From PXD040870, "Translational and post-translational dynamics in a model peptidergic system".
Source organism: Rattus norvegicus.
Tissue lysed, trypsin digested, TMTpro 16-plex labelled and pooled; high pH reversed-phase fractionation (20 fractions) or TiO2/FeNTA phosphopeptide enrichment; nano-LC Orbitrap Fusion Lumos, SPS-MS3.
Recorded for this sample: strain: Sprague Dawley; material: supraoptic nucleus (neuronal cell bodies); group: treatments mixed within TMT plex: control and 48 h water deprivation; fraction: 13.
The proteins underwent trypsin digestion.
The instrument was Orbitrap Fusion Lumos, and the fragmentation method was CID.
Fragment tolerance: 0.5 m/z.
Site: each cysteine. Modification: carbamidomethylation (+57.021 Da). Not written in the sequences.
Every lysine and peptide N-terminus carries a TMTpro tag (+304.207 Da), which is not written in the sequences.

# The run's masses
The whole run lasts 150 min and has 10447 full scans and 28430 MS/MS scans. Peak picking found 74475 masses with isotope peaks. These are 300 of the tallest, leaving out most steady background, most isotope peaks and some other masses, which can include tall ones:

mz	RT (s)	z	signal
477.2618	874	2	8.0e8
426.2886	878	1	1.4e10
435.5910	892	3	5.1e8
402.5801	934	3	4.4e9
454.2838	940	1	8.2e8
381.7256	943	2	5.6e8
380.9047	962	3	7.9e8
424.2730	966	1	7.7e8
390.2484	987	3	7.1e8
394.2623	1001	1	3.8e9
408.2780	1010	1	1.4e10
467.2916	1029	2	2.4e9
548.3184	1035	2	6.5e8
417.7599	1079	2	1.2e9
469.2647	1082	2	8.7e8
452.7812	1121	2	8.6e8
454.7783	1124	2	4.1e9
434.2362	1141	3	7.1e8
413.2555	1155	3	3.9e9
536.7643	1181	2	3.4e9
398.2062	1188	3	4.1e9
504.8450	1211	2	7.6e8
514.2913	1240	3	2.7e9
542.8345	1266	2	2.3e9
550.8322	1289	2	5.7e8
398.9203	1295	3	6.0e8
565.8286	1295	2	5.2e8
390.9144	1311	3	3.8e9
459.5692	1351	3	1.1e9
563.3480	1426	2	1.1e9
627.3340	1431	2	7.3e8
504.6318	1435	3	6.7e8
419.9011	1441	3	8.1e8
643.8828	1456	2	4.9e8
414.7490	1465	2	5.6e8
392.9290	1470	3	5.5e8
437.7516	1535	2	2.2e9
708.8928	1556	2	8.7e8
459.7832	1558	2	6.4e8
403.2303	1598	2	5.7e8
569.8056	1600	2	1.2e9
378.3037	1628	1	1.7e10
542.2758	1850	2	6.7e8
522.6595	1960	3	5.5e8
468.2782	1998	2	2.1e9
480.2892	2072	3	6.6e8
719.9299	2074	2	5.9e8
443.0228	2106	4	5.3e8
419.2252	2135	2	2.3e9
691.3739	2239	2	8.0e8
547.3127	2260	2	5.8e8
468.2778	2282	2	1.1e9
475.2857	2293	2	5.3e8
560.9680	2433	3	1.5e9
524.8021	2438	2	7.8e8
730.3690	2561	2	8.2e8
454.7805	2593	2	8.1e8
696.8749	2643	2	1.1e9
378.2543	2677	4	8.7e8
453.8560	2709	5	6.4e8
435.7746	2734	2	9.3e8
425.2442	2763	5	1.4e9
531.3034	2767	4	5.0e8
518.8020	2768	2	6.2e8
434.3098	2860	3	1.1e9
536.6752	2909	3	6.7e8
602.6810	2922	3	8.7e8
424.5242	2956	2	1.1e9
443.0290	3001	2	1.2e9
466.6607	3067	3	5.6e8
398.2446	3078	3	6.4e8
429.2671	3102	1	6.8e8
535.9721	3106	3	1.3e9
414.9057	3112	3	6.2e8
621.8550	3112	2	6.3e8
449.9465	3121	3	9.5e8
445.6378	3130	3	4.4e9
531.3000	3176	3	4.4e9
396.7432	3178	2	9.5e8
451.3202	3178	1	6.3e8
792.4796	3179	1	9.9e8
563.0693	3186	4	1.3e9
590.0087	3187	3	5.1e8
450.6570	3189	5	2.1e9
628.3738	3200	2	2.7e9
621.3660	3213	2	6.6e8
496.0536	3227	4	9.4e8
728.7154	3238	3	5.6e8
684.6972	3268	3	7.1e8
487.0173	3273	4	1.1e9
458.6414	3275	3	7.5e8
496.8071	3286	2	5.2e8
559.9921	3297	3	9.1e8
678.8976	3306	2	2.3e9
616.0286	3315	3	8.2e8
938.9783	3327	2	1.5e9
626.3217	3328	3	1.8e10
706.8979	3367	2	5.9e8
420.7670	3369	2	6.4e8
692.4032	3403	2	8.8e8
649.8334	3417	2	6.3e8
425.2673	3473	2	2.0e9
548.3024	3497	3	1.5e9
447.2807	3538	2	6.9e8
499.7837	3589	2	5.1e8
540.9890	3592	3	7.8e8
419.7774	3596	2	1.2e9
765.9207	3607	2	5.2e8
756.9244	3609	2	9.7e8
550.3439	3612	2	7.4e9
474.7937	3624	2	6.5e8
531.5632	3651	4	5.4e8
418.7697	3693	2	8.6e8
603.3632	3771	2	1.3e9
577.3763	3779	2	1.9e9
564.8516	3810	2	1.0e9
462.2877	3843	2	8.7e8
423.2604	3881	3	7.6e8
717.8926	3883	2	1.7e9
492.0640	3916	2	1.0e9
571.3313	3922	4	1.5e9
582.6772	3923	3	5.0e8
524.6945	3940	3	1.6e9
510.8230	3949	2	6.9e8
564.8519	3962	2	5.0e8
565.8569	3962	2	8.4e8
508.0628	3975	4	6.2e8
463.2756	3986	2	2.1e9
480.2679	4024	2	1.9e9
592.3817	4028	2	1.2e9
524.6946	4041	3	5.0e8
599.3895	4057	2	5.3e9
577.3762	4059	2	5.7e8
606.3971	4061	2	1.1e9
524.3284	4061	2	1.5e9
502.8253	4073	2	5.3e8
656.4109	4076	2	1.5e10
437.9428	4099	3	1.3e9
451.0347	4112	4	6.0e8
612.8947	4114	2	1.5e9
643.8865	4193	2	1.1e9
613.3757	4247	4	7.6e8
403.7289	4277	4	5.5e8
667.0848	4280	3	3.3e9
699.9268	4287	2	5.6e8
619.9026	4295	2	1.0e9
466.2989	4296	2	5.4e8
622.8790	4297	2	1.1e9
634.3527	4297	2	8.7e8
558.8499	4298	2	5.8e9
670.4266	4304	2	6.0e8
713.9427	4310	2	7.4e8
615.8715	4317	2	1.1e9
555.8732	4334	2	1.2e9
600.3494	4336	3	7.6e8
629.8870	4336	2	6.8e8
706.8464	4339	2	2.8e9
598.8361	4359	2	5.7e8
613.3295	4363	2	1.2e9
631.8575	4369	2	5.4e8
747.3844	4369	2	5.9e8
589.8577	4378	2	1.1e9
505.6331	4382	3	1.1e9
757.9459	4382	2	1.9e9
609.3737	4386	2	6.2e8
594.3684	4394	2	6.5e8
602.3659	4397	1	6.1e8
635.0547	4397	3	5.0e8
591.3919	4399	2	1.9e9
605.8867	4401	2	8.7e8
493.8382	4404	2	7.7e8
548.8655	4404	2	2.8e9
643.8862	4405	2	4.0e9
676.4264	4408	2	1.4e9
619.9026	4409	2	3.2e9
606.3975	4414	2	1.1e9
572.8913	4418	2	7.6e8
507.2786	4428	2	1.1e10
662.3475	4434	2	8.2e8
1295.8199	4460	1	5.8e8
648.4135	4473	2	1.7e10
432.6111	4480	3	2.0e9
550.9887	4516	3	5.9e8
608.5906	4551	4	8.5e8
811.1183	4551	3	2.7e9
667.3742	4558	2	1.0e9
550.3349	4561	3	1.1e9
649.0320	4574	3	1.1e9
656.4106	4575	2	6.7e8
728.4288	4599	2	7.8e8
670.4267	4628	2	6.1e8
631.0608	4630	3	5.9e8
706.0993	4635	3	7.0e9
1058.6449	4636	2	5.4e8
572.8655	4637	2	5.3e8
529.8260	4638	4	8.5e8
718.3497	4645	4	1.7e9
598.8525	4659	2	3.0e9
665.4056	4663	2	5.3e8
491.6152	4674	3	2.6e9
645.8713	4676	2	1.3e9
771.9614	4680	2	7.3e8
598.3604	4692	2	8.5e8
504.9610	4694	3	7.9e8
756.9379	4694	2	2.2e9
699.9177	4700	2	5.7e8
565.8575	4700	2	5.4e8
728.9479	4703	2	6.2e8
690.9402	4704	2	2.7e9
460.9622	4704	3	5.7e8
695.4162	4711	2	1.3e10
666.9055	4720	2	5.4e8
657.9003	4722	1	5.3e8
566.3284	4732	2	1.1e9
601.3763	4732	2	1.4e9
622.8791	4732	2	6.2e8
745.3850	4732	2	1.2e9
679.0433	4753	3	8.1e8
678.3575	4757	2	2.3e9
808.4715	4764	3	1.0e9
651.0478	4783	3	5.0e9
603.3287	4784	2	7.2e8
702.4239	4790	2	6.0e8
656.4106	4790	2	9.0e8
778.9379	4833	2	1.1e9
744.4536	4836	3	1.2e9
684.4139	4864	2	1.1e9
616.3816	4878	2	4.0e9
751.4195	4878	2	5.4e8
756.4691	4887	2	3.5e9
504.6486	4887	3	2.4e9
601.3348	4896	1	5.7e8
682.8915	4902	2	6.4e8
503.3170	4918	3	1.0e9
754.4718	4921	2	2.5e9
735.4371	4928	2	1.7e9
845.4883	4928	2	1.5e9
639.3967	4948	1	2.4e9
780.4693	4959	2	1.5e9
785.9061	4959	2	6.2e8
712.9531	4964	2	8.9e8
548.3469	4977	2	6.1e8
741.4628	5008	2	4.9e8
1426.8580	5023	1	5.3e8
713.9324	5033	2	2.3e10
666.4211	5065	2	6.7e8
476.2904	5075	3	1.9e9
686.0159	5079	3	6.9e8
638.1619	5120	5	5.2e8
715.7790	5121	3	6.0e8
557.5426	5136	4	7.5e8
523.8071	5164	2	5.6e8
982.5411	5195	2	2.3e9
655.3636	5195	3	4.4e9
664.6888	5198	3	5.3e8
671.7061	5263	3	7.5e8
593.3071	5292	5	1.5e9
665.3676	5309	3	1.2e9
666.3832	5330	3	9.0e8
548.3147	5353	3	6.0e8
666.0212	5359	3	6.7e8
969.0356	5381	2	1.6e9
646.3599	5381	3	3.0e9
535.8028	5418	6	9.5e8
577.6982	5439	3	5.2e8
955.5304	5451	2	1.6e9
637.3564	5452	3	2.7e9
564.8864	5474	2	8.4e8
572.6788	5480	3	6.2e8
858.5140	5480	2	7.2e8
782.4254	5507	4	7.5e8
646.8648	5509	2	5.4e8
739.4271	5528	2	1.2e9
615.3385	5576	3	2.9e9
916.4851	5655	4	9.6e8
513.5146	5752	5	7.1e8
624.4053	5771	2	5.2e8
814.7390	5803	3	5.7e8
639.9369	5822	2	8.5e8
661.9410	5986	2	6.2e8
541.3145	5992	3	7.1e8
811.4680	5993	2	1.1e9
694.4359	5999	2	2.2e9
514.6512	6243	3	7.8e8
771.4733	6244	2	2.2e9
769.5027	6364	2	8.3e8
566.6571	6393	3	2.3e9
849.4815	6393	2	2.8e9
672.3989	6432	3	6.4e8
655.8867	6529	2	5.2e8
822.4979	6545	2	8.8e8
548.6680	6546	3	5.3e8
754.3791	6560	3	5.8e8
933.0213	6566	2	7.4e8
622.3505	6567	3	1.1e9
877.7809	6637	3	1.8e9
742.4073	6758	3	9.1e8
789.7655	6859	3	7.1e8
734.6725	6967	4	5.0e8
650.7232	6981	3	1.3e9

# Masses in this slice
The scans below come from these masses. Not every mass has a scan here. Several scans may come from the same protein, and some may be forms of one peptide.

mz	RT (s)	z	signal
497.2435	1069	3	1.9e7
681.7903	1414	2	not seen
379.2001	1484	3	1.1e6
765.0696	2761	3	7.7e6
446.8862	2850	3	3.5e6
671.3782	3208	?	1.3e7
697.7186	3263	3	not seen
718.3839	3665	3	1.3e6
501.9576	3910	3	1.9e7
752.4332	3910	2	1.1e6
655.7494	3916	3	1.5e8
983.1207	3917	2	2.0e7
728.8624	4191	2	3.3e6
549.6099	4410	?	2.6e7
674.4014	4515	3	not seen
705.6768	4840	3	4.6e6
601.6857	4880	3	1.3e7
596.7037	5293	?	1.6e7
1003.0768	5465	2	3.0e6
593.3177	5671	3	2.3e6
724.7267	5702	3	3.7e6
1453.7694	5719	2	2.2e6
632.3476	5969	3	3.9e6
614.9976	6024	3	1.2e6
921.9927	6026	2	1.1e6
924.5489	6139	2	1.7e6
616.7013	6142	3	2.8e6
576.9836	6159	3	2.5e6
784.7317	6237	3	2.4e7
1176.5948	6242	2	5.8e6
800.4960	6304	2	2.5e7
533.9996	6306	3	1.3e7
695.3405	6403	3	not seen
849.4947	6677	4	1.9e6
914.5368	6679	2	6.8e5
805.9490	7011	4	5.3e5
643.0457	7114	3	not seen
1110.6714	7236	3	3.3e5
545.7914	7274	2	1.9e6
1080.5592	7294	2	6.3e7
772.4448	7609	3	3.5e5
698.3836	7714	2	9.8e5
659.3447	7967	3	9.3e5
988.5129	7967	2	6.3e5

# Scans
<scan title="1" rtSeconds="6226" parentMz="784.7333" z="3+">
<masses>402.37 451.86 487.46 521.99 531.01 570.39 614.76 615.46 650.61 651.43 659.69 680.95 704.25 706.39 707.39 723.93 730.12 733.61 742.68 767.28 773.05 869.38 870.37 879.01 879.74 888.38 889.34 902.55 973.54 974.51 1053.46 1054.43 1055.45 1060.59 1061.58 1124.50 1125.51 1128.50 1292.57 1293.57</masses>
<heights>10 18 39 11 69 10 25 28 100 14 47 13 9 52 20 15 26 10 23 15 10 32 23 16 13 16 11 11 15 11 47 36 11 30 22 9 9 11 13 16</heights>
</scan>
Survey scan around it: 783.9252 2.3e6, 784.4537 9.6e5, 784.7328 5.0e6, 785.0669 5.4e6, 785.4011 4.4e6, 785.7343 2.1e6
Proposed peptides:
#1 ASTAAPVASPAAPSPGSSGGGGFF (0.90)
Source protein: Synapsin-1 (Syn1, P09951)
Peak labels: 650.61 [b12++]; 531.01 [b9++]; 706.39 [b5]; 1053.46 [y12]; 487.46 [b8++]; 1054.43 [y12 iso1]; 869.38 [y10]; 1060.59 [b9]; 870.37 [y10 iso1]; 742.68 [b14++]; 1061.58 [b9 iso1]; 707.39 [b5 iso1]; 451.86 [b7++]; 973.54 [b8]; 1292.57 [y15]; 974.51 [b8 iso1]; 902.55 [b7]; 733.61 [b14-H2O++]; 402.37 [b6++]; 1124.50 [y13]

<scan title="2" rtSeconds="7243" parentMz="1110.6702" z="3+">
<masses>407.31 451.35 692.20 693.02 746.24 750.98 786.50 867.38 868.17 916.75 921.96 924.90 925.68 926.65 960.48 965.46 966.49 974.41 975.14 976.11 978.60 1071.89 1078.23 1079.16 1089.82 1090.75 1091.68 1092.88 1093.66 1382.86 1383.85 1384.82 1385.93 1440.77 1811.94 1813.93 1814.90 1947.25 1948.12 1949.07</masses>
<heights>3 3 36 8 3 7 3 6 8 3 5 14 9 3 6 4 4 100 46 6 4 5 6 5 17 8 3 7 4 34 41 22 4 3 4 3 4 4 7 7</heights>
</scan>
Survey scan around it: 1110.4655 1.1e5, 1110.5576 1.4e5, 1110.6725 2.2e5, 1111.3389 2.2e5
Proposed peptides:
#1 LKELIITAGGENVPPVPIEEAVK selected as M+1 (0.85)
Source protein: Long-chain-fatty-acid--CoA ligase ACSBG1 (Acsbg1, Q924N5)
Peak labels: 974.41 [b13++]; 692.20 [y10++]; 1382.86 [y10]; 1089.82 [y7]; 924.90 [b12++]; 1090.75 [y7 iso1]; 1092.88 [b4]; 1947.25 [b13]; 451.35 [y1]; 746.24 [b8++]

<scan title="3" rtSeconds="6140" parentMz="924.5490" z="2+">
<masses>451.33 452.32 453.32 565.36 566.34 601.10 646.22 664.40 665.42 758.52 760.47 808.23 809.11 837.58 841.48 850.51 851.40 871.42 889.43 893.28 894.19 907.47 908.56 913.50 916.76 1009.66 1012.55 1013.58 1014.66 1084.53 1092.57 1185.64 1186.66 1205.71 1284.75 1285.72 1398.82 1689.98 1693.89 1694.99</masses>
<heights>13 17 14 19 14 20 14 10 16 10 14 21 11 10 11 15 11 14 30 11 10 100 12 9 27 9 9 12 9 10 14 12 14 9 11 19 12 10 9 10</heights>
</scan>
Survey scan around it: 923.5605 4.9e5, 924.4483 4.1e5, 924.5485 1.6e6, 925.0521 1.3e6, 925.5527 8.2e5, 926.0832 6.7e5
Proposed peptides:
#1 FIVTATAFQNK (0.90)
Source protein: Rho guanine nucleotide exchange factor 10 (Arhgef10, A6IWD5)
Peak labels: 565.36 [y2 or b2]; 452.32 [b1]; 451.33 [y1]; 664.40 [b3]; 1012.55 [y6]

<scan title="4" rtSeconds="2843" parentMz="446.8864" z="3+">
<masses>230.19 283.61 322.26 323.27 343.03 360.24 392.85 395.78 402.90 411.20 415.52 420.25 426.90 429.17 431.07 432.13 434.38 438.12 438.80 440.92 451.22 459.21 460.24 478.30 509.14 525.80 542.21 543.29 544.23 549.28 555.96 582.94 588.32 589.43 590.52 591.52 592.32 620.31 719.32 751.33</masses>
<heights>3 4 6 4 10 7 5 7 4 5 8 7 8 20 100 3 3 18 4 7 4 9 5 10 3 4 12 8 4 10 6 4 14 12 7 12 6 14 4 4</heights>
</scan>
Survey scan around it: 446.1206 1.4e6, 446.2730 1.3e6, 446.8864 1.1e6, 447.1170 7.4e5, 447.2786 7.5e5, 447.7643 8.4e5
Proposed peptides:
#1 DEAMEHFR (0.99)
Source protein: Complex I intermediate-associated protein 30, mitochondrial (Ndufaf1, A6HPG9)
Peak labels: 588.32 [y4]; 620.31 [b3]; 549.28 [b2]; 459.21 [y3]; 420.25 [b1]; 395.78 [y6++]; 360.24 [y5++]; 322.26 [y2]; 751.33 [b4]; 582.94 [b7++]; 719.32 [y5]

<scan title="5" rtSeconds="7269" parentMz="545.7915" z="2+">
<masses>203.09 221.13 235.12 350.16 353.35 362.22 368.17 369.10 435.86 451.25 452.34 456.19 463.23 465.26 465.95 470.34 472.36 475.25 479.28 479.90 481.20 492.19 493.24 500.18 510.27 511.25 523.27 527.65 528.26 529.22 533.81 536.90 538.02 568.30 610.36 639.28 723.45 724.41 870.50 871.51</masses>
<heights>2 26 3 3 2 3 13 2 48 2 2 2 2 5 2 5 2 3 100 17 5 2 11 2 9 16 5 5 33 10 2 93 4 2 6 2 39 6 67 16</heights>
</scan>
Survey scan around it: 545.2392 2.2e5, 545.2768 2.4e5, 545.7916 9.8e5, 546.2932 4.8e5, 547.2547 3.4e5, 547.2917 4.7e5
Proposed peptides:
#1 FASLFSD (0.99)
Source protein: Synapsin-1 (Syn1, P09951) (or a close relative)
Peak labels: 536.90 [parent-H2O++]; 870.50 [b5]; 723.45 [b4]; 221.13 [y2]; 871.51 [b5 iso1]; 368.17 [y3]; 610.36 [b3]; 724.41 [b4 iso1]; 481.20 [y4]; 523.27 [b2]; 350.16 [y3-H2O]; 452.34 [b1]; 568.30 [y5]; 203.09 [y2-H2O]; 639.28 [y6]; 369.10 [y3 iso1]; 463.23 [y4-H2O]

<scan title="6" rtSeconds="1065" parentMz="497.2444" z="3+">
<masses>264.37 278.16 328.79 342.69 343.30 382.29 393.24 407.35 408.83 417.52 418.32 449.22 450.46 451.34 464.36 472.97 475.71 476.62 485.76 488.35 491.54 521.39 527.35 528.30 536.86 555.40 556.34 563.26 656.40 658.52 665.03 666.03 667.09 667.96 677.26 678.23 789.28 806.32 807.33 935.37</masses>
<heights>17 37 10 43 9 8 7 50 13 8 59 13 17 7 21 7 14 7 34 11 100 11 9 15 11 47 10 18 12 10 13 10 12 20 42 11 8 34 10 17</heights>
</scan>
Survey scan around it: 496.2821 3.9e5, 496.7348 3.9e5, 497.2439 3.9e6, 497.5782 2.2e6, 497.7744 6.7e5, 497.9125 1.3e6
Proposed peptides:
#1 LHEENNCNR (0.99)
Source protein: Integrin beta-3 (Itgb3, Q8R2H2)
Peak labels: 491.54 [parent-H2O+++]; 418.32 [b1]; 407.35 [b4++]; 555.40 [b2]; 342.69 [b3++]; 677.26 [y5]; 278.16 [b2++]; 806.32 [y6]; 464.36 [b5++]; 563.26 [y4]; 935.37 [y7]; 449.22 [y3]; 656.40 [a3]; 536.86 [y8++]; 678.23 [y5 iso1]; 521.39 [b6++]; 807.33 [y6 iso1]; 658.52 [b8++]; 556.34 [b2 iso1]; 527.35 [a2]; 789.28 [y6-NH3]

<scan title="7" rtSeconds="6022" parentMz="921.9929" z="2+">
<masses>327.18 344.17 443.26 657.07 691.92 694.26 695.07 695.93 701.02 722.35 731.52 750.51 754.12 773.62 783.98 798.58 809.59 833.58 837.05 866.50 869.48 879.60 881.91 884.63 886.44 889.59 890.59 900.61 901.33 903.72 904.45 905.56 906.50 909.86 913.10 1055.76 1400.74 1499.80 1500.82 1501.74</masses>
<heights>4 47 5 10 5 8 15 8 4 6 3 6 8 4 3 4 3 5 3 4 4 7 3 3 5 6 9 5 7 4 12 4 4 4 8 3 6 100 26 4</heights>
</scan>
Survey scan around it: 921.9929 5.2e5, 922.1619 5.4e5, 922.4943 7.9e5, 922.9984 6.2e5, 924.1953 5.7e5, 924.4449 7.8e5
Proposed peptides:
#1 LIAPVADDETAVPNN (0.85)
Source protein: L-lactate dehydrogenase B chain (Ldhb, P42123)
Peak labels: 1499.80 [b12]; 344.17 [y3]; 1500.82 [b12 iso1]; 913.10 [parent-H2O++]; 1400.74 [b11]; 443.26 [y4]; 869.48 [b6]; 327.18 [y3-NH3]; 798.58 [b5]

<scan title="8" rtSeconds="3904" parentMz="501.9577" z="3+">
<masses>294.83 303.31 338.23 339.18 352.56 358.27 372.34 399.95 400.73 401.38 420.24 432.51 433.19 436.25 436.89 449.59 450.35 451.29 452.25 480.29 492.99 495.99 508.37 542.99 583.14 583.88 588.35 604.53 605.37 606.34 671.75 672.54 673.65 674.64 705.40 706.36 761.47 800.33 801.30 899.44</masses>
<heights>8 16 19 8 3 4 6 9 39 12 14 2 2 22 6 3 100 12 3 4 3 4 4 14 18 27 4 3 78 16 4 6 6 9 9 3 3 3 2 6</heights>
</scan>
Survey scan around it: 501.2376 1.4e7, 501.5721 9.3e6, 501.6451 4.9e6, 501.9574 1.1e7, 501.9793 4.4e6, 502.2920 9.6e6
Proposed peptides:
#1 DWHGVPGK (0.99)
Source protein: Aa1018 (Vtn, Q7TQ11)
Peak labels: 605.37 [y3]; 400.73 [b4++]; 303.31 [y3++]; 420.24 [b1]; 542.99 [y7++]; 451.29 [y1]; 899.44 [b5]; 508.37 [y2]; 761.47 [y5]; 452.25 [y1 iso1]; 800.33 [b4]

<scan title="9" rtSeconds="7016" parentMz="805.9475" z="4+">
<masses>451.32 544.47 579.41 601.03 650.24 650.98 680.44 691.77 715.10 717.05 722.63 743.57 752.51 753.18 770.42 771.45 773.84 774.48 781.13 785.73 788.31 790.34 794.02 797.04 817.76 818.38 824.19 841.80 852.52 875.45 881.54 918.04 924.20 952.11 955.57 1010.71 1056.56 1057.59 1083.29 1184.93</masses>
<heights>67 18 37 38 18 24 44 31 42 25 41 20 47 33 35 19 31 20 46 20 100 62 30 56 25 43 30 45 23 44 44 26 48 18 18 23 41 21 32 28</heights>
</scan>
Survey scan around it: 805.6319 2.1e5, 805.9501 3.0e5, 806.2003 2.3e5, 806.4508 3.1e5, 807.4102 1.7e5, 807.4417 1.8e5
Proposed peptides:
#1 VIHDNFGIVEGLM(ox)TTVHAITATQK selected as M+1 (0.80)
#2 VIHDN(deam)FGIVEGLM(ox)TTVHAITATQK (0.05)
Deamidation and a 13C precursor both add about 1 Da.
Source protein: Glyceraldehyde-3-phosphate dehydrogenase (Gapdh, P04797)
Peak labels, taking the likeliest candidate: 451.32 [y1]; 790.34 [b19+++]; 924.20 [b14++]; 881.54 [b22+++]; 680.44 [y3]; 715.10 [b10++]; 601.03 [b8++]; 579.41 [y2]; 824.19 [b20+++]; 1184.93 [b19++]; 852.52 [y5]; 1010.71 [y16++]; 743.57 [b11++]; 544.47 [b7++]; 650.24 [b9++]; 952.11 [y15-H2O++]

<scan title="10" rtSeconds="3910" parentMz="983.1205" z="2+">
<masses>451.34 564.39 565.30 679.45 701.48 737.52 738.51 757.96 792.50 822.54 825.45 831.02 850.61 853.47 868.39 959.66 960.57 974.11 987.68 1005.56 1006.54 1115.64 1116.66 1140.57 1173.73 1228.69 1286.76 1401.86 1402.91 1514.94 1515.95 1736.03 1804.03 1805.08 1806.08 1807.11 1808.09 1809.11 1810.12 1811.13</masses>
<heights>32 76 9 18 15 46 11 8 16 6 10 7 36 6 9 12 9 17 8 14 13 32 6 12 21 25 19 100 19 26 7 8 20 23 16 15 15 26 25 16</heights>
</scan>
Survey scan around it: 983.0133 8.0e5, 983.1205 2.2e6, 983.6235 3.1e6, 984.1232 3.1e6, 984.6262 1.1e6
Proposed peptides:
#1 KIHGEIDIK (0.99)
Source protein: Synapsin-1 (Syn1, P09951)
Peak labels: 1401.86 [b7]; 564.39 [y2]; 737.52 [b1]; 850.61 [b2]; 1115.64 [y7]; 451.34 [y1]; 1514.94 [b8]; 1228.69 [y8]; 1173.73 [b5]; 1402.91 [b7 iso1]; 1286.76 [b6]; 679.45 [y3]; 974.11 [parent-H2O++]; 792.50 [y4]; 701.48 [b7++]; 959.66 [a3]; 738.51 [b1 iso1]; 565.30 [y2 iso1]; 987.68 [b3]; 757.96 [b8++]; 1515.95 [b8 iso1]; 822.54 [a2]; 1116.66 [y7 iso1]

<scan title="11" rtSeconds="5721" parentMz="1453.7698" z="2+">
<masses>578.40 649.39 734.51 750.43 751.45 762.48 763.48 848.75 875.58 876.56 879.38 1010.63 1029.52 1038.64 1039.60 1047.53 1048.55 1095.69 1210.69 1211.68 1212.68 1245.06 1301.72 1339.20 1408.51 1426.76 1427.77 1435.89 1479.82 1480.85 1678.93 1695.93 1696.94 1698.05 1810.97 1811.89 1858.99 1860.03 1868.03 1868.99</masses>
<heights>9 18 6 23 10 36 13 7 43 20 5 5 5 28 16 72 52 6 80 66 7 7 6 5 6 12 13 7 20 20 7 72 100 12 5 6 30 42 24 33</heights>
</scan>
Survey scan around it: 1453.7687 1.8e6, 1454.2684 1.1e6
Proposed peptides:
#1 LCALLYGDSEKPAESGGSVTSR selected as M+1 (0.99)
Source protein: Glutamate decarboxylase 2 (Gad2, Q05683)
Peak labels: 1210.69 [b8]; 1047.53 [y11]; 1695.93 [y14]; 1211.68 [b8 iso1]; 1048.55 [y11 iso1]; 875.58 [b5]; 1860.03 [b11 iso1]; 762.48 [b4]; 1868.99 [y16 iso1]; 1858.99 [b11]; 1038.64 [b6]; 1868.03 [y16]; 750.43 [y8]; 876.56 [b5 iso1]; 1480.85 [y12 iso1]; 1479.82 [y12]; 649.39 [b3]; 1039.60 [b6 iso1]; 763.48 [b4 iso1]; 1427.77 [b10 iso1]; 1426.76 [b10]; 751.45 [y8 iso1]; 578.40 [b2]; 848.75 [y14++]; 1678.93 [y14-NH3]; 1811.89 [y15 iso1]; 734.51 [a4]; 1095.69 [b7]; 879.38 [y9]; 1010.63 [a6]; 1029.52 [y11-H2O]; 1810.97 [y15]

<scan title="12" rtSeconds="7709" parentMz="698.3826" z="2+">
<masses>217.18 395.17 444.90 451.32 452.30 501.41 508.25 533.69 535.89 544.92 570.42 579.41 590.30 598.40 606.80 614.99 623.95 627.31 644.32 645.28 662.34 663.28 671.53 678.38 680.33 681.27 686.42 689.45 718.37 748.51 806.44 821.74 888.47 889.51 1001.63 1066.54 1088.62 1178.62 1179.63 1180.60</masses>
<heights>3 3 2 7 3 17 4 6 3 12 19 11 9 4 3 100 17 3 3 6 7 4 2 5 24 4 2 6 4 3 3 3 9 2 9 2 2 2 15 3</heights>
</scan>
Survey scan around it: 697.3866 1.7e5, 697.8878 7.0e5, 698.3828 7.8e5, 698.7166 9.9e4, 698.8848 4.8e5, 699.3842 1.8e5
Proposed peptides:
#1 MELPIISSAM (0.85)
Source protein: Long-chain-fatty-acid--CoA ligase ACSBG1 (Acsbg1, Q924N5)
Peak labels: 888.47 [b5]; 1001.63 [b6]; 689.45 [parent-H2O++]; 678.38 [b3]; 508.25 [y5]; 718.37 [y7]; 395.17 [y4]; 1088.62 [b7]; 889.51 [b5 iso1]

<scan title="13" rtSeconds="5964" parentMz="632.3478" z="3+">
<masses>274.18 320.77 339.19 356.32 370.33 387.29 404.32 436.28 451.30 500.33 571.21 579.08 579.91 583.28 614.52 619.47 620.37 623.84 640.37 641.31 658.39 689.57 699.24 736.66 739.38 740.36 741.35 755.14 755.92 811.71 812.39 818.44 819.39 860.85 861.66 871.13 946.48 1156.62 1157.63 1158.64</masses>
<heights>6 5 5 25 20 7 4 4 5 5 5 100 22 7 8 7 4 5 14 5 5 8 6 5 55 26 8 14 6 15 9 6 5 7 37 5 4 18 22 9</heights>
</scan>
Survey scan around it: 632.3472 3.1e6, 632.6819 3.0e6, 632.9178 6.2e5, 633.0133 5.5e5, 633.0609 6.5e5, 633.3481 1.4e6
Proposed peptides:
#1 MM(ox)GVPLQCSALLVR (0.55)
#2 M(ox)MGVPLQCSALLVR (0.45)
Positional isomers that this scan does not fully resolve.
Source protein: Glutamate decarboxylase 2 (Gad2, Q05683)
Peak labels, taking the likeliest candidate: 579.08 [y10++]; 739.38 [b4]; 740.36 [b4 iso1]; 370.33 [b4++ or y3-NH3]; 1156.62 [y10]; 811.71 [b12++]; 640.37 [b3 or y6-H2O]; 755.14 [b11++]; 387.29 [y3]; 583.28 [b2]; 274.18 [y2]; 658.39 [y6]; 500.33 [y4]; 436.28 [b1]; 946.48 [y8]

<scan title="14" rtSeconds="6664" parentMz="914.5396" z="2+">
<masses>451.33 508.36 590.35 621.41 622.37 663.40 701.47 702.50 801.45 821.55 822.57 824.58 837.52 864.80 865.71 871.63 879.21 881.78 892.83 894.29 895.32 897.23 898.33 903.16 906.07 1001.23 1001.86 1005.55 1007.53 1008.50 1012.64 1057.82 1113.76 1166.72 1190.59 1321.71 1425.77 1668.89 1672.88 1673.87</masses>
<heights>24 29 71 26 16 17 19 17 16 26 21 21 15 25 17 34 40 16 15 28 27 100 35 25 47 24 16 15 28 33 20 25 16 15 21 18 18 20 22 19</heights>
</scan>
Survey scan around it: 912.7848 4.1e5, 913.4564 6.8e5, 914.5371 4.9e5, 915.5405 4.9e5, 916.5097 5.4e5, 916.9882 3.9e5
Proposed peptides:
#1 VGMACAISILGK (0.99)
Source protein: L-lactate dehydrogenase B chain (Ldhb, P42123)
Peak labels: 508.36 [y2]; 1007.53 [b7]; 821.55 [y5]; 621.41 [y3]; 451.33 [y1]; 663.40 [b4]; 1005.55 [y7]

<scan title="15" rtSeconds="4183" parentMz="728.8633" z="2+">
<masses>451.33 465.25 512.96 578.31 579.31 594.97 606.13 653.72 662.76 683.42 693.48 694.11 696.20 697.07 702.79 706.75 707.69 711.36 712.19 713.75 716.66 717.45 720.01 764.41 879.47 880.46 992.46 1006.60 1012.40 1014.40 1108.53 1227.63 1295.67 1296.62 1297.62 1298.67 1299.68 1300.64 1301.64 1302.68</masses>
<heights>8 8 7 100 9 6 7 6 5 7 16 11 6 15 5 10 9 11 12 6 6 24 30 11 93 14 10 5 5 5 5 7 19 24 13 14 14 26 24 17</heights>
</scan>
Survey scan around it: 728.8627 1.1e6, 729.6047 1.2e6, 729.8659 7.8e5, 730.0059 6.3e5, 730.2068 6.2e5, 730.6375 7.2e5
Proposed peptides:
#1 CLWDTQSSR (0.98)
Source protein: Attractin (Atrn, Q99J86)
Peak labels: 578.31 [y5 or b2]; 879.47 [y7 or b4]; 720.01 [parent-H2O++]; 693.48 [y6]; 764.41 [b3]; 992.46 [y8]; 465.25 [b1]; 1108.53 [b6]

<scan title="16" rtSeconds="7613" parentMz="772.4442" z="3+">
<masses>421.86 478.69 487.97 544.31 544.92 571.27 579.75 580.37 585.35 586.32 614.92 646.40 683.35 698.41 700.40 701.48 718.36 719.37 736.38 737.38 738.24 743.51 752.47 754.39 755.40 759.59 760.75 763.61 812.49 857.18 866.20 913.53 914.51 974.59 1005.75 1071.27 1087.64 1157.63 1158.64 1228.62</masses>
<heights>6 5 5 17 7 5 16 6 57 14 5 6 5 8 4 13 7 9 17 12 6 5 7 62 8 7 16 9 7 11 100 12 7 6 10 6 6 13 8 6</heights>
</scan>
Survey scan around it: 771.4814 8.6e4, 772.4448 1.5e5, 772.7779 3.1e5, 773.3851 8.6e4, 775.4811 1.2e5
Proposed peptides:
#1 LEVLTNLAN(deam)ETNIPTVLR (0.40)
Source protein: AP-3 complex subunit beta (Ap3b2, A0ABK0LE23), if the peptide is right
Peak labels: 866.20 [b13++]; 585.35 [y5]; 544.31 [b7++]; 579.75 [y10++ or b8++]; 586.32 [y5 iso1]; 1157.63 [y10]; 913.53 [y8]; 857.18 [b13-H2O++]; 1005.75 [b16-H2O++]; 719.37 [y13-H2O++]; 698.41 [y6]; 812.49 [y7]; 752.47 [b11++]; 759.59 [b4]; 646.40 [b3]; 1228.62 [y11]; 1087.64 [b7]; 1071.27 [b17++]; 974.59 [b6]; 614.92 [y11++]; 743.51 [b11-H2O++]

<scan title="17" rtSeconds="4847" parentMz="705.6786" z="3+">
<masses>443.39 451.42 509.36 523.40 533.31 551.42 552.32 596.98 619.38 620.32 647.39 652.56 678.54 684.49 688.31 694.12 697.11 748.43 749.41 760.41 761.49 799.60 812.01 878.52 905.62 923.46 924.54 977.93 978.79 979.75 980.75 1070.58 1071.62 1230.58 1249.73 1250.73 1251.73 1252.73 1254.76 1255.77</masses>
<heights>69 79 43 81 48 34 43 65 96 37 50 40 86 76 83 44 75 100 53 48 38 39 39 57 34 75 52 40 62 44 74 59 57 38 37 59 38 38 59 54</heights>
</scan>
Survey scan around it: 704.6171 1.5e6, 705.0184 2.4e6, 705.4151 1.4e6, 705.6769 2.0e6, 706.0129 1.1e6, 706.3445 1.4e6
Proposed peptides:
#1 NAEEHCFYIEETLR (0.99)
Source protein: EMILIN-2 (Emilin2, F1LXD8)
Peak labels: 748.43 [b4]; 619.38 [b3]; 678.54 [b8++]; 523.40 [b6++]; 684.49 [y10++]; 923.46 [y7]; 443.39 [b5++]; 596.98 [b7++]; 1070.58 [y8]; 749.41 [b4 iso1]; 924.54 [y7 iso1]; 647.39 [y5]; 760.41 [y6]; 799.60 [b10++]; 1230.58 [y9]; 620.32 [b3 iso1]

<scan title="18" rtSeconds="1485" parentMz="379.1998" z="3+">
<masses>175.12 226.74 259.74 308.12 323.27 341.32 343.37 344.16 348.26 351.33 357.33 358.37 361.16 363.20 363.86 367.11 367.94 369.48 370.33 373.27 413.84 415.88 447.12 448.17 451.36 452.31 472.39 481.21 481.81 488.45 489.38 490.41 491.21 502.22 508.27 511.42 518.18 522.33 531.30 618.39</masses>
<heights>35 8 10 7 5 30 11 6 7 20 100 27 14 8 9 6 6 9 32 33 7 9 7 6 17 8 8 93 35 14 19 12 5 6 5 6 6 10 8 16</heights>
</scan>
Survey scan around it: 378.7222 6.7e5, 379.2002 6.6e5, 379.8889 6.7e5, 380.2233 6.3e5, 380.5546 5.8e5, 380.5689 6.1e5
Proposed peptides: unassigned

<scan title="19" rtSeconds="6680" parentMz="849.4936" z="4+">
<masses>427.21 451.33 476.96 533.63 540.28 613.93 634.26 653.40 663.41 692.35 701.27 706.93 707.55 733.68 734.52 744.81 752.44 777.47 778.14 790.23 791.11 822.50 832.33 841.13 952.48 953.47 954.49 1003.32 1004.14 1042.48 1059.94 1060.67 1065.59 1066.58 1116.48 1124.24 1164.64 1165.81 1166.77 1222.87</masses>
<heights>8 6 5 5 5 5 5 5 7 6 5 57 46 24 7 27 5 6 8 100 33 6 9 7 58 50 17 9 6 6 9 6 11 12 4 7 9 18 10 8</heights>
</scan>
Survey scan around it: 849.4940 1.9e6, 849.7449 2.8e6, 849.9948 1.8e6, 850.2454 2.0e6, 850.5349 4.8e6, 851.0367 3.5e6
Proposed peptides:
#1 KQEWTAIIPNSQLIVIPYPHSVPR (0.90)
Source protein: Integrin alpha FG-GAP repeat containing 1 (Itfg1, A6KDC8)
Peak labels: 790.23 [b8++]; 952.48 [y8]; 733.68 [b7++]; 1165.81 [b15++]; 1065.59 [y9]; 1003.32 [b12++]; 1059.94 [b13++]; 1164.64 [y10]; 692.35 [y6]; 476.96 [y8++]; 1116.48 [b14++]

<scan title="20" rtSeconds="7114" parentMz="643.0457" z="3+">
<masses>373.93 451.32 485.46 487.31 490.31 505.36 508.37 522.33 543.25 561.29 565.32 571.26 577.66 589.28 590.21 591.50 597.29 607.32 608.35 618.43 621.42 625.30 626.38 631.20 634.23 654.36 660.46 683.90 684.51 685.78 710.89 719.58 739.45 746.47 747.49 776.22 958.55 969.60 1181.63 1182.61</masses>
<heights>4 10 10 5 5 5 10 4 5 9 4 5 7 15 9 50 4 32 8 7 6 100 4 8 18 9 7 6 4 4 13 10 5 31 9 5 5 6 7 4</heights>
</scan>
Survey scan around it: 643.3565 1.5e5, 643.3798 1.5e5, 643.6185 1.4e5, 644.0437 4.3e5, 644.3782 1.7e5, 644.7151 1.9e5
Proposed peptides:
#1 LSLQPDPVLVALDSR (0.99)
Source protein: RCG59964, isoform CRA_b (rCG_59964, A6HSW9)
Peak labels: 625.30 [b9-H2O++]; 591.50 [y11++]; 746.47 [b4]; 634.23 [b9++]; 710.89 [b11-H2O++ or b11-NH3++]; 719.58 [b11++]; 485.46 [y9++]; 747.49 [b4 iso1]; 561.29 [y5]; 1181.63 [y11]; 660.46 [y6]; 618.43 [b3]; 683.90 [b10++]; 969.60 [y9]; 505.36 [b2]; 958.55 [b6]; 776.22 [b12++]; 487.31 [b2-H2O]; 490.31 [y4]; 1182.61 [y11 iso1]

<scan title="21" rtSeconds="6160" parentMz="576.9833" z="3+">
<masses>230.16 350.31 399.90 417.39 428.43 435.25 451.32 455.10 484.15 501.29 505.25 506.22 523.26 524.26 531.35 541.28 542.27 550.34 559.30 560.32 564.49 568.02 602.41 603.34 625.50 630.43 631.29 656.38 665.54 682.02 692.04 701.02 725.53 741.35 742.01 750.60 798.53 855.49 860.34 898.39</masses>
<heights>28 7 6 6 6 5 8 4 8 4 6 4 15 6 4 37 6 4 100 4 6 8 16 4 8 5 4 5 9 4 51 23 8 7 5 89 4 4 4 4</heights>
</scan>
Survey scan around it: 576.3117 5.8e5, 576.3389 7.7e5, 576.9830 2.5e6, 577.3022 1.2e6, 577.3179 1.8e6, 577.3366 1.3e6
Proposed peptides:
#1 LIAPVADDETAVPN (0.90)
Source protein: L-lactate dehydrogenase B chain (Ldhb, P42123)
Peak labels: 750.60 [b12++]; 692.04 [b11-H2O++]; 541.28 [b8-H2O++]; 230.16 [y2]; 701.02 [b11++]; 602.41 [b3]; 665.54 [b10++]; 484.15 [b7-H2O++ or y5-NH3]; 630.43 [y6]; 798.53 [b5]; 603.34 [b3 iso1]; 860.34 [y8]; 550.34 [b8++]; 531.35 [b2]; 501.29 [y5]

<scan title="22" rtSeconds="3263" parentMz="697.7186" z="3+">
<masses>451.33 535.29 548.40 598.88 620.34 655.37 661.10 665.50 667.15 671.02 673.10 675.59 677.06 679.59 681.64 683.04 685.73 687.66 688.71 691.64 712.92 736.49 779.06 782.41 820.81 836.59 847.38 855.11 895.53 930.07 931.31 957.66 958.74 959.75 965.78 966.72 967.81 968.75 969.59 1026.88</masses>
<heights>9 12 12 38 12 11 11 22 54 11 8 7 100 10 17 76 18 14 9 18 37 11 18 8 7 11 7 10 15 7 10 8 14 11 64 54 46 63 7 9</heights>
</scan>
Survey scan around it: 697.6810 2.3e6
Proposed peptides:
#1 DDNKDIDSEK (0.99)
Source protein: Transcription elongation regulator 1 (Tcerg1, A0ABK0LU61)
Peak labels: 667.15 [y3]; 598.88 [b5++]; 712.92 [b7++]; 779.06 [y8++]; 895.53 [y5]; 535.29 [b2]; 836.59 [y9++]; 655.37 [b6++]; 451.33 [y1]; 782.41 [y4]; 820.81 [b9++]

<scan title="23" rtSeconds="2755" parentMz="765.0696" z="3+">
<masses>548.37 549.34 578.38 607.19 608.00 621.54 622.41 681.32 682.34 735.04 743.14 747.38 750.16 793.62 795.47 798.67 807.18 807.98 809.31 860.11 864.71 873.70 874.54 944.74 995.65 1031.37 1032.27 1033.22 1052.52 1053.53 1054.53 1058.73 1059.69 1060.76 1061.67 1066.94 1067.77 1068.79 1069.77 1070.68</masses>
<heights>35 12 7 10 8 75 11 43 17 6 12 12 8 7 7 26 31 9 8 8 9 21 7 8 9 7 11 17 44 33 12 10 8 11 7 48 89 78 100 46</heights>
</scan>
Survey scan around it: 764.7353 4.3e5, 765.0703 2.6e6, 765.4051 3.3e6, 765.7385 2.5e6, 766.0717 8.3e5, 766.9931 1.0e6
Proposed peptides:
#1 TCDQKPCSCPK (0.99)
Source protein: Glutamate decarboxylase 2 (Gad2, Q05683)
Peak labels: 621.54 [b5++]; 1052.52 [y6]; 681.32 [b3]; 548.37 [y2]; 1053.53 [y6 iso1]; 807.18 [y8++]; 873.70 [b9++]; 682.34 [b3 iso1]; 549.34 [y2 iso1]; 743.14 [y7++]; 864.71 [y9++ or b9-H2O++]; 809.31 [b4]; 944.74 [y10++]; 750.16 [b7++]; 793.62 [b8++]; 795.47 [y4]

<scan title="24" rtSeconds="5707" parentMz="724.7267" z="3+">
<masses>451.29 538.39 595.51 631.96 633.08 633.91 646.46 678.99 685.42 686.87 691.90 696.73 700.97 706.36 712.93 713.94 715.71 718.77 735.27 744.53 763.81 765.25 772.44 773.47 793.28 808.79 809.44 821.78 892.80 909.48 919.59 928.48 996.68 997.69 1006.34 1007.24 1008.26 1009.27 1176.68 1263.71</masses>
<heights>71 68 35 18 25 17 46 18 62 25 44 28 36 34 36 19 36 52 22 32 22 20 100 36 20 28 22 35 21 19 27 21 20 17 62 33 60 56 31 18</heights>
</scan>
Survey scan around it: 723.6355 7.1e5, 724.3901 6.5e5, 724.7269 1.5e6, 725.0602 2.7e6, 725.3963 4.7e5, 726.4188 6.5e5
Proposed peptides:
#1 LLDCLQESHSFSK (0.99)
Source protein: Brefeldin A-inhibited guanine nucleotide-exchange protein 2 (Arfgef2, Q7TSU1)
Peak labels: 772.44 [y4]; 451.29 [y1]; 538.39 [y2]; 685.42 [y3]; 718.77 [parent-H2O+++]; 646.46 [b3]; 691.90 [b9-H2O++]; 773.47 [y4 iso1]; 700.97 [b9++]; 821.78 [y11++]; 744.53 [b10++]; 1176.68 [b7]; 919.59 [b5]; 763.81 [y10++]; 996.68 [y6]; 909.48 [y5]; 1263.71 [b8]

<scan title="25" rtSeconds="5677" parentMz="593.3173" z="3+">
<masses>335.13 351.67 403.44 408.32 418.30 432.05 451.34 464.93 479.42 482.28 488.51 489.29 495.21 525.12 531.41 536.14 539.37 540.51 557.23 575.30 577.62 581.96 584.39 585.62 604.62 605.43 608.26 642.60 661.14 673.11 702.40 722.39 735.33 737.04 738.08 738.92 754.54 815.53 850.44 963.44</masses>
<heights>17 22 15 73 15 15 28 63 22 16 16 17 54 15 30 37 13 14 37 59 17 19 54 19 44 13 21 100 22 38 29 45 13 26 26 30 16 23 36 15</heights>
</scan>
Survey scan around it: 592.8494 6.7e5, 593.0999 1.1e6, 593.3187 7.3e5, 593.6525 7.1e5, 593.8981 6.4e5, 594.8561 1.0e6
Proposed peptides:
#1 SPNVLLQNLCCR (0.99)
Source protein: Tubulin gamma complex component 3 (Tubgcp3, A0A8I6GLP6)
Peak labels: 642.60 [b9++]; 464.93 [b6++]; 575.30 [a3]; 495.21 [y3]; 722.39 [y5 or b10++]; 850.44 [y6]; 702.40 [b4]; 815.53 [b5]; 608.26 [y4]; 489.29 [b2]; 335.13 [y2]; 482.28 [y7++]; 963.44 [y7]

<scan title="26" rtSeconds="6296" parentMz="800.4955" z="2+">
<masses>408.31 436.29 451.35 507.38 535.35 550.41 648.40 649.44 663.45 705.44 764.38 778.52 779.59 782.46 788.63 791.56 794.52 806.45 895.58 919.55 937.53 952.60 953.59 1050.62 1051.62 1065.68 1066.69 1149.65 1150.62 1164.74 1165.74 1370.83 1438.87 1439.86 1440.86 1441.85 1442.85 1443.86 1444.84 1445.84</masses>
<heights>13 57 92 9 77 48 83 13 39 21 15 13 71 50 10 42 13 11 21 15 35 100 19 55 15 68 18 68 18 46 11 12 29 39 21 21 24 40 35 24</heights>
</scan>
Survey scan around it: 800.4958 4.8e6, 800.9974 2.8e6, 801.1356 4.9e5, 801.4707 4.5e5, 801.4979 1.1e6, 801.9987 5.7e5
Proposed peptides:
#1 MVIGTMLVK (0.99)
Source protein: AP-3 complex subunit beta (Ap3b2, A0ABK0LE23)
Peak labels: 952.60 [y6]; 451.35 [y1]; 648.40 [b3]; 535.35 [b2]; 1149.65 [b8]; 1065.68 [y7]; 436.29 [b1]; 1050.62 [b7]; 550.41 [y2]; 1164.74 [y8]; 791.56 [parent-H2O++]; 663.45 [y3]; 937.53 [b6]; 895.58 [y5]; 705.44 [b4]; 953.59 [y6 iso1]; 1150.62 [b8 iso1]; 1066.69 [y7 iso1]; 1051.62 [b7 iso1]; 919.55 [b6-H2O]; 778.52 [a5]; 408.31 [a1]; 794.52 [y4]; 649.44 [b3 iso1]; 1165.74 [y8 iso1]; 806.45 [b5]; 788.63 [b5-H2O]; 507.38 [a2]

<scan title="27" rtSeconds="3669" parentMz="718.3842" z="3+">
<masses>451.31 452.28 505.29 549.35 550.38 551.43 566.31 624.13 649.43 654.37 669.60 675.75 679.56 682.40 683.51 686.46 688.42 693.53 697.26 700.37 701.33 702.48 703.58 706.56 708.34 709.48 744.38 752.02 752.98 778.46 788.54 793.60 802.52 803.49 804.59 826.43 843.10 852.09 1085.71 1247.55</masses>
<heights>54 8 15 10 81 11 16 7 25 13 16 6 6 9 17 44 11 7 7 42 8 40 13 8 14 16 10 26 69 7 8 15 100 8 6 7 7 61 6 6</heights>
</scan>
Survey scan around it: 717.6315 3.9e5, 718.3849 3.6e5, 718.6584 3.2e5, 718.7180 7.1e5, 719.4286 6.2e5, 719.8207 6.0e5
Proposed peptides:
#1 AEPSGGSDNGAQEVVK (0.90)
Source protein: Brefeldin A-inhibited guanine nucleotide-exchange protein 2 (Arfgef2, Q7TSU1)
Peak labels: 802.52 [b14++]; 550.38 [y2]; 752.98 [b13++]; 852.09 [b15++]; 451.31 [y1]; 649.43 [y3]; 566.31 [y8-NH3++ or y8-H2O++]; 793.60 [b14-H2O++]; 505.29 [b2]; 688.42 [b12++]; 551.43 [y2 iso1]; 452.28 [y1 iso1]; 778.46 [y4]; 843.10 [b15-H2O++]; 675.75 [y10++]; 679.56 [b12-H2O++]; 1247.55 [b11]

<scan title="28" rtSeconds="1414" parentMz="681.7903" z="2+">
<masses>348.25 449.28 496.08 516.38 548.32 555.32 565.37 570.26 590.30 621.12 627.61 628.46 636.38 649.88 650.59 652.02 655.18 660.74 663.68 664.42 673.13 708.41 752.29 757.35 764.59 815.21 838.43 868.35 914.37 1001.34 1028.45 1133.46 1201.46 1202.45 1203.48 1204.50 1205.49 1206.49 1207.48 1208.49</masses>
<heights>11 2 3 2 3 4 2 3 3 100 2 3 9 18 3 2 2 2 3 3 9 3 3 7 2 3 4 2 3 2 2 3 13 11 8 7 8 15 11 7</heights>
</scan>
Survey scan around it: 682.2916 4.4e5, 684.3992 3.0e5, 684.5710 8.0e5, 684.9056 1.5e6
Proposed peptides:
#1 GSVCCCCR (0.90)
Source protein: Chloride channel protein (Clcn6, A6IU39)
Peak labels: 673.13 [parent-H2O++]; 815.21 [y5]; 708.41 [b4]; 914.37 [y6]; 548.32 [b3]; 1001.34 [y7]; 655.18 [y4]; 1028.45 [b6]; 449.28 [b2]; 868.35 [b5]

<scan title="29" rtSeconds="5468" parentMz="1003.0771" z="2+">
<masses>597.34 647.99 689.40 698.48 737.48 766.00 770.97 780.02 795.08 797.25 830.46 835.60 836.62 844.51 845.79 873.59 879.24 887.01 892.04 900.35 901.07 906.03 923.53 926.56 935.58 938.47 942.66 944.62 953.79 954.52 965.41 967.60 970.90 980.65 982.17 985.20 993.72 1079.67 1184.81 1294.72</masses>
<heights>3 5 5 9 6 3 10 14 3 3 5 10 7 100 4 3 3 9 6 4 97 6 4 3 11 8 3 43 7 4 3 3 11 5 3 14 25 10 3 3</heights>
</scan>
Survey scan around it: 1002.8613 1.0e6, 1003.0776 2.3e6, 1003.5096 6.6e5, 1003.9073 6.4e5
Proposed peptides:
#1 KVSGVGGTTYEISV (0.99)
Source protein: Palmitoyltransferase ZDHHC5 (Zdhhc5, Q2THW7)
Peak labels: 844.51 [b11++]; 901.07 [b12++]; 944.62 [b13++]; 780.02 [b10++]; 935.58 [b13-H2O++]; 835.60 [b11-H2O++]; 1079.67 [b5]; 770.97 [b10-H2O++]; 698.48 [b9++]; 737.48 [b1]; 980.65 [b4]; 923.53 [b3]; 926.56 [y9]; 1294.72 [b8]

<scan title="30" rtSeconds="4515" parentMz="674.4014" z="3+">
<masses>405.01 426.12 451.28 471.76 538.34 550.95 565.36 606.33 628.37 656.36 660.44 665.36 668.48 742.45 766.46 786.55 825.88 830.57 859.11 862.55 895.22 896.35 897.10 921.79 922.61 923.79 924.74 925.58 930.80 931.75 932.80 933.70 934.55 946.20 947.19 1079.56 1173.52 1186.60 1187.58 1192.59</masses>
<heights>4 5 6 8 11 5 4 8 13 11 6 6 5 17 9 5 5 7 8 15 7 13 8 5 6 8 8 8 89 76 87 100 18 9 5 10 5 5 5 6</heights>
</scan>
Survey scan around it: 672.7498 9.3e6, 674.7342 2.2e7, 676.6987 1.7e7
Proposed peptides:
#1 GPTLLRPSEVESK (0.90)
Source protein: Active breakpoint cluster region-related protein (Abr, A0A0G2JTR4)
Peak labels: 742.45 [b11++]; 628.37 [b9++]; 656.36 [b4-NH3]; 538.34 [y2]; 1079.56 [y7]; 766.46 [y4]; 471.76 [b6++]; 925.58 [b6-NH3]; 830.57 [y12++]; 451.28 [y1]; 786.55 [b5]

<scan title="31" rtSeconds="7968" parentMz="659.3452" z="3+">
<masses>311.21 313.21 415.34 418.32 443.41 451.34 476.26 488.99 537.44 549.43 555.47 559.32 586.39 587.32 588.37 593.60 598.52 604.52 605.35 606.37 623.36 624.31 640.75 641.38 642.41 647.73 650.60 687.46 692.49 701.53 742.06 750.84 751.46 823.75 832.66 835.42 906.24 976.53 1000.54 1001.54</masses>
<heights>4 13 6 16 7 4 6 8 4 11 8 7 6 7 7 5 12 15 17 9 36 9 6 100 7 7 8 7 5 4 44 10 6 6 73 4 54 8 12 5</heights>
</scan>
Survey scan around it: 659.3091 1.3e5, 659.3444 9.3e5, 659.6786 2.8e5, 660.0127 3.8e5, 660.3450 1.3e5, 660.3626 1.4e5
Proposed peptides:
#1 IPATCEPIQSVYFF (0.90)
Source protein: Aa1018 (Vtn, Q7TQ11)
Peak labels: 832.66 [b12++]; 906.24 [b13++]; 742.06 [b11-H2O++]; 418.32 [b1]; 313.21 [y2]; 1000.54 [y8]; 750.84 [b11++]; 976.53 [b6]; 687.46 [b4]; 586.39 [b3]; 476.26 [y3]; 692.49 [b10-H2O++]; 1001.54 [y8 iso1]; 701.53 [b10++]; 537.44 [b7++]

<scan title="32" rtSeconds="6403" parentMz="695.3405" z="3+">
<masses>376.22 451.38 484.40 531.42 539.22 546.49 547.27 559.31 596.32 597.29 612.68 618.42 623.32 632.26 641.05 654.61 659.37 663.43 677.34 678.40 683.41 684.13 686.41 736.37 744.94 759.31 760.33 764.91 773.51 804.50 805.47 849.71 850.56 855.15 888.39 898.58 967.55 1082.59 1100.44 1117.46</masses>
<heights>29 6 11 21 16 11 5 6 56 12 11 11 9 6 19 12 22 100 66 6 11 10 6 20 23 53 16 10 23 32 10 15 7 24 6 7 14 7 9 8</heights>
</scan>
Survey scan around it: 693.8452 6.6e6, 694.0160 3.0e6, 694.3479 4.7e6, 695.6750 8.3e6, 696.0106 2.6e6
Proposed peptides:
#1 LISWYDNEYGYSNR (0.99)
Source protein: Glyceraldehyde-3-phosphate dehydrogenase (Gapdh, P04797)
Peak labels: 663.43 [b8++]; 596.32 [y5]; 759.31 [y6]; 804.50 [b4]; 376.22 [y3]; 855.15 [b11++]; 744.94 [b9++]; 773.51 [b10++]; 531.42 [b2]; 641.05 [y10++]; 539.22 [y4]; 760.33 [y6 iso1]; 967.55 [b5]; 597.29 [y5 iso1]; 618.42 [b3]; 484.40 [b5++]; 805.47 [b4 iso1]; 1100.44 [y9-NH3]; 1117.46 [y9]; 1082.59 [b6]; 898.58 [b12++]; 888.39 [y7]; 559.31 [y9++]

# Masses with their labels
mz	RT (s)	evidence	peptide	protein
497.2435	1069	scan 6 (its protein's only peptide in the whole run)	LHEENNCNR	Itgb3 (rests on one peptide)
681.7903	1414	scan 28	GSVCCCCR	Clcn6
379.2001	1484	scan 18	unlabelled	-
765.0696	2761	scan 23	TCDQKPCSCPK	Gad2
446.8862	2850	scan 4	DEAMEHFR	Ndufaf1
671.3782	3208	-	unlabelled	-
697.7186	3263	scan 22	DDNKDIDSEK	Tcerg1
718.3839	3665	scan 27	AEPSGGSDNGAQEVVK	Arfgef2
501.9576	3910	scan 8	DWHGVPGK	Vtn
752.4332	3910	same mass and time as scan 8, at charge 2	DWHGVPGK	Vtn
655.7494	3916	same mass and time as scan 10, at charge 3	KIHGEIDIK	Syn1
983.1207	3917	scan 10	KIHGEIDIK	Syn1
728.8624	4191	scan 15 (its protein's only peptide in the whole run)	CLWDTQSSR	Atrn (rests on one peptide)
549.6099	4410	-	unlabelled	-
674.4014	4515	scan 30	GPTLLRPSEVESK	Abr
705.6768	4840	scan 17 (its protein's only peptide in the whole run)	NAEEHCFYIEETLR	Emilin2 (rests on one peptide)
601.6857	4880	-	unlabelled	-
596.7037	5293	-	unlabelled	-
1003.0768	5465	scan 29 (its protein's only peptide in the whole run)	KVSGVGGTTYEISV	Zdhhc5 (rests on one peptide)
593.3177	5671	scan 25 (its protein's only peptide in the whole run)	SPNVLLQNLCCR	Tubgcp3 (rests on one peptide)
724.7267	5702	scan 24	LLDCLQESHSFSK	Arfgef2
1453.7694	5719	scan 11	LCALLYGDSEKPAESGGSVTSR selected as M+1	Gad2
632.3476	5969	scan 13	MM(ox)GVPLQCSALLVR (site uncertain)	Gad2
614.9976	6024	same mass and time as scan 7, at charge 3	LIAPVADDETAVPNN	Ldhb
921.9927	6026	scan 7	LIAPVADDETAVPNN	Ldhb
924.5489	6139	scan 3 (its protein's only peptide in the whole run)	FIVTATAFQNK	Arhgef10 (rests on one peptide)
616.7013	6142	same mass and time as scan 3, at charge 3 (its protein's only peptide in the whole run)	FIVTATAFQNK	Arhgef10 (rests on one peptide)
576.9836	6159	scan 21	LIAPVADDETAVPN	Ldhb
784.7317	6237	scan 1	ASTAAPVASPAAPSPGSSGGGGFF	Syn1
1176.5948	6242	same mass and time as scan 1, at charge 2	ASTAAPVASPAAPSPGSSGGGGFF	Syn1
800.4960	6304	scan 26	MVIGTMLVK	Ap3b2
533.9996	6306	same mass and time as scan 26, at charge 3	MVIGTMLVK	Ap3b2
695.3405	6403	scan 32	LISWYDNEYGYSNR	Gapdh
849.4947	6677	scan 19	KQEWTAIIPNSQLIVIPYPHSVPR	Itfg1
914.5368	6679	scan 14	VGMACAISILGK	Ldhb
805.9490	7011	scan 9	VIHDNFGIVEGLM(ox)TTVHAITATQK selected as M+1 (uncertain)	Gapdh
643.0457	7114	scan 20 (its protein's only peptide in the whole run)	LSLQPDPVLVALDSR	RCG59964, isoform CRA_b (A6HSW9) (rests on one peptide)
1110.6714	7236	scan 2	LKELIITAGGENVPPVPIEEAVK selected as M+1	Acsbg1
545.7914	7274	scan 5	FASLFSD	Syn1 (or a close relative)
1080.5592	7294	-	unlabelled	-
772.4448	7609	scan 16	LEVLTNLAN(deam)ETNIPTVLR (only a guess)	Ap3b2, if the peptide is right
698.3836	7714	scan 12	MELPIISSAM	Acsbg1
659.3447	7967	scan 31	IPATCEPIQSVYFF	Vtn
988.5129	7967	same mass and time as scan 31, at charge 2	IPATCEPIQSVYFF	Vtn

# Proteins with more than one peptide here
- Scans 1, 5 and 10: 3 peptides of Synapsin-1 (Syn1, P09951). These scans cover residues 54-77, 134-142 and 698-704 of its 704 residues. 1 of the peptides could also come from a close relative.
- Scans 2 and 12: 2 peptides of Long-chain-fatty-acid--CoA ligase ACSBG1 (Acsbg1, Q924N5). These scans cover residues 563-595 of its 721 residues.
- Scans 7, 14 and 21: 3 peptides of L-lactate dehydrogenase B chain (Ldhb, P42123). These scans cover residues 8-22 and 32-43 of its 334 residues.
- Scans 8 and 31: 2 peptides of Aa1018 (Vtn, Q7TQ11). These scans cover residues 348-355 and 439-452 of its 490 residues.
- Scans 9 and 32: 2 peptides of Glyceraldehyde-3-phosphate dehydrogenase (Gapdh, P04797). These scans cover residues 161-184 and 308-321 of its 333 residues.
- Scans 11, 13 and 23: 3 peptides of Glutamate decarboxylase 2 (Gad2, Q05683). These scans cover residues 44-65, 74-84 and 397-410 of its 585 residues.
- Scans 24 and 27: 2 peptides of Brefeldin A-inhibited guanine nucleotide-exchange protein 2 (Arfgef2, Q7TSU1). These scans cover residues 282-297 and 1621-1633 of its 1791 residues.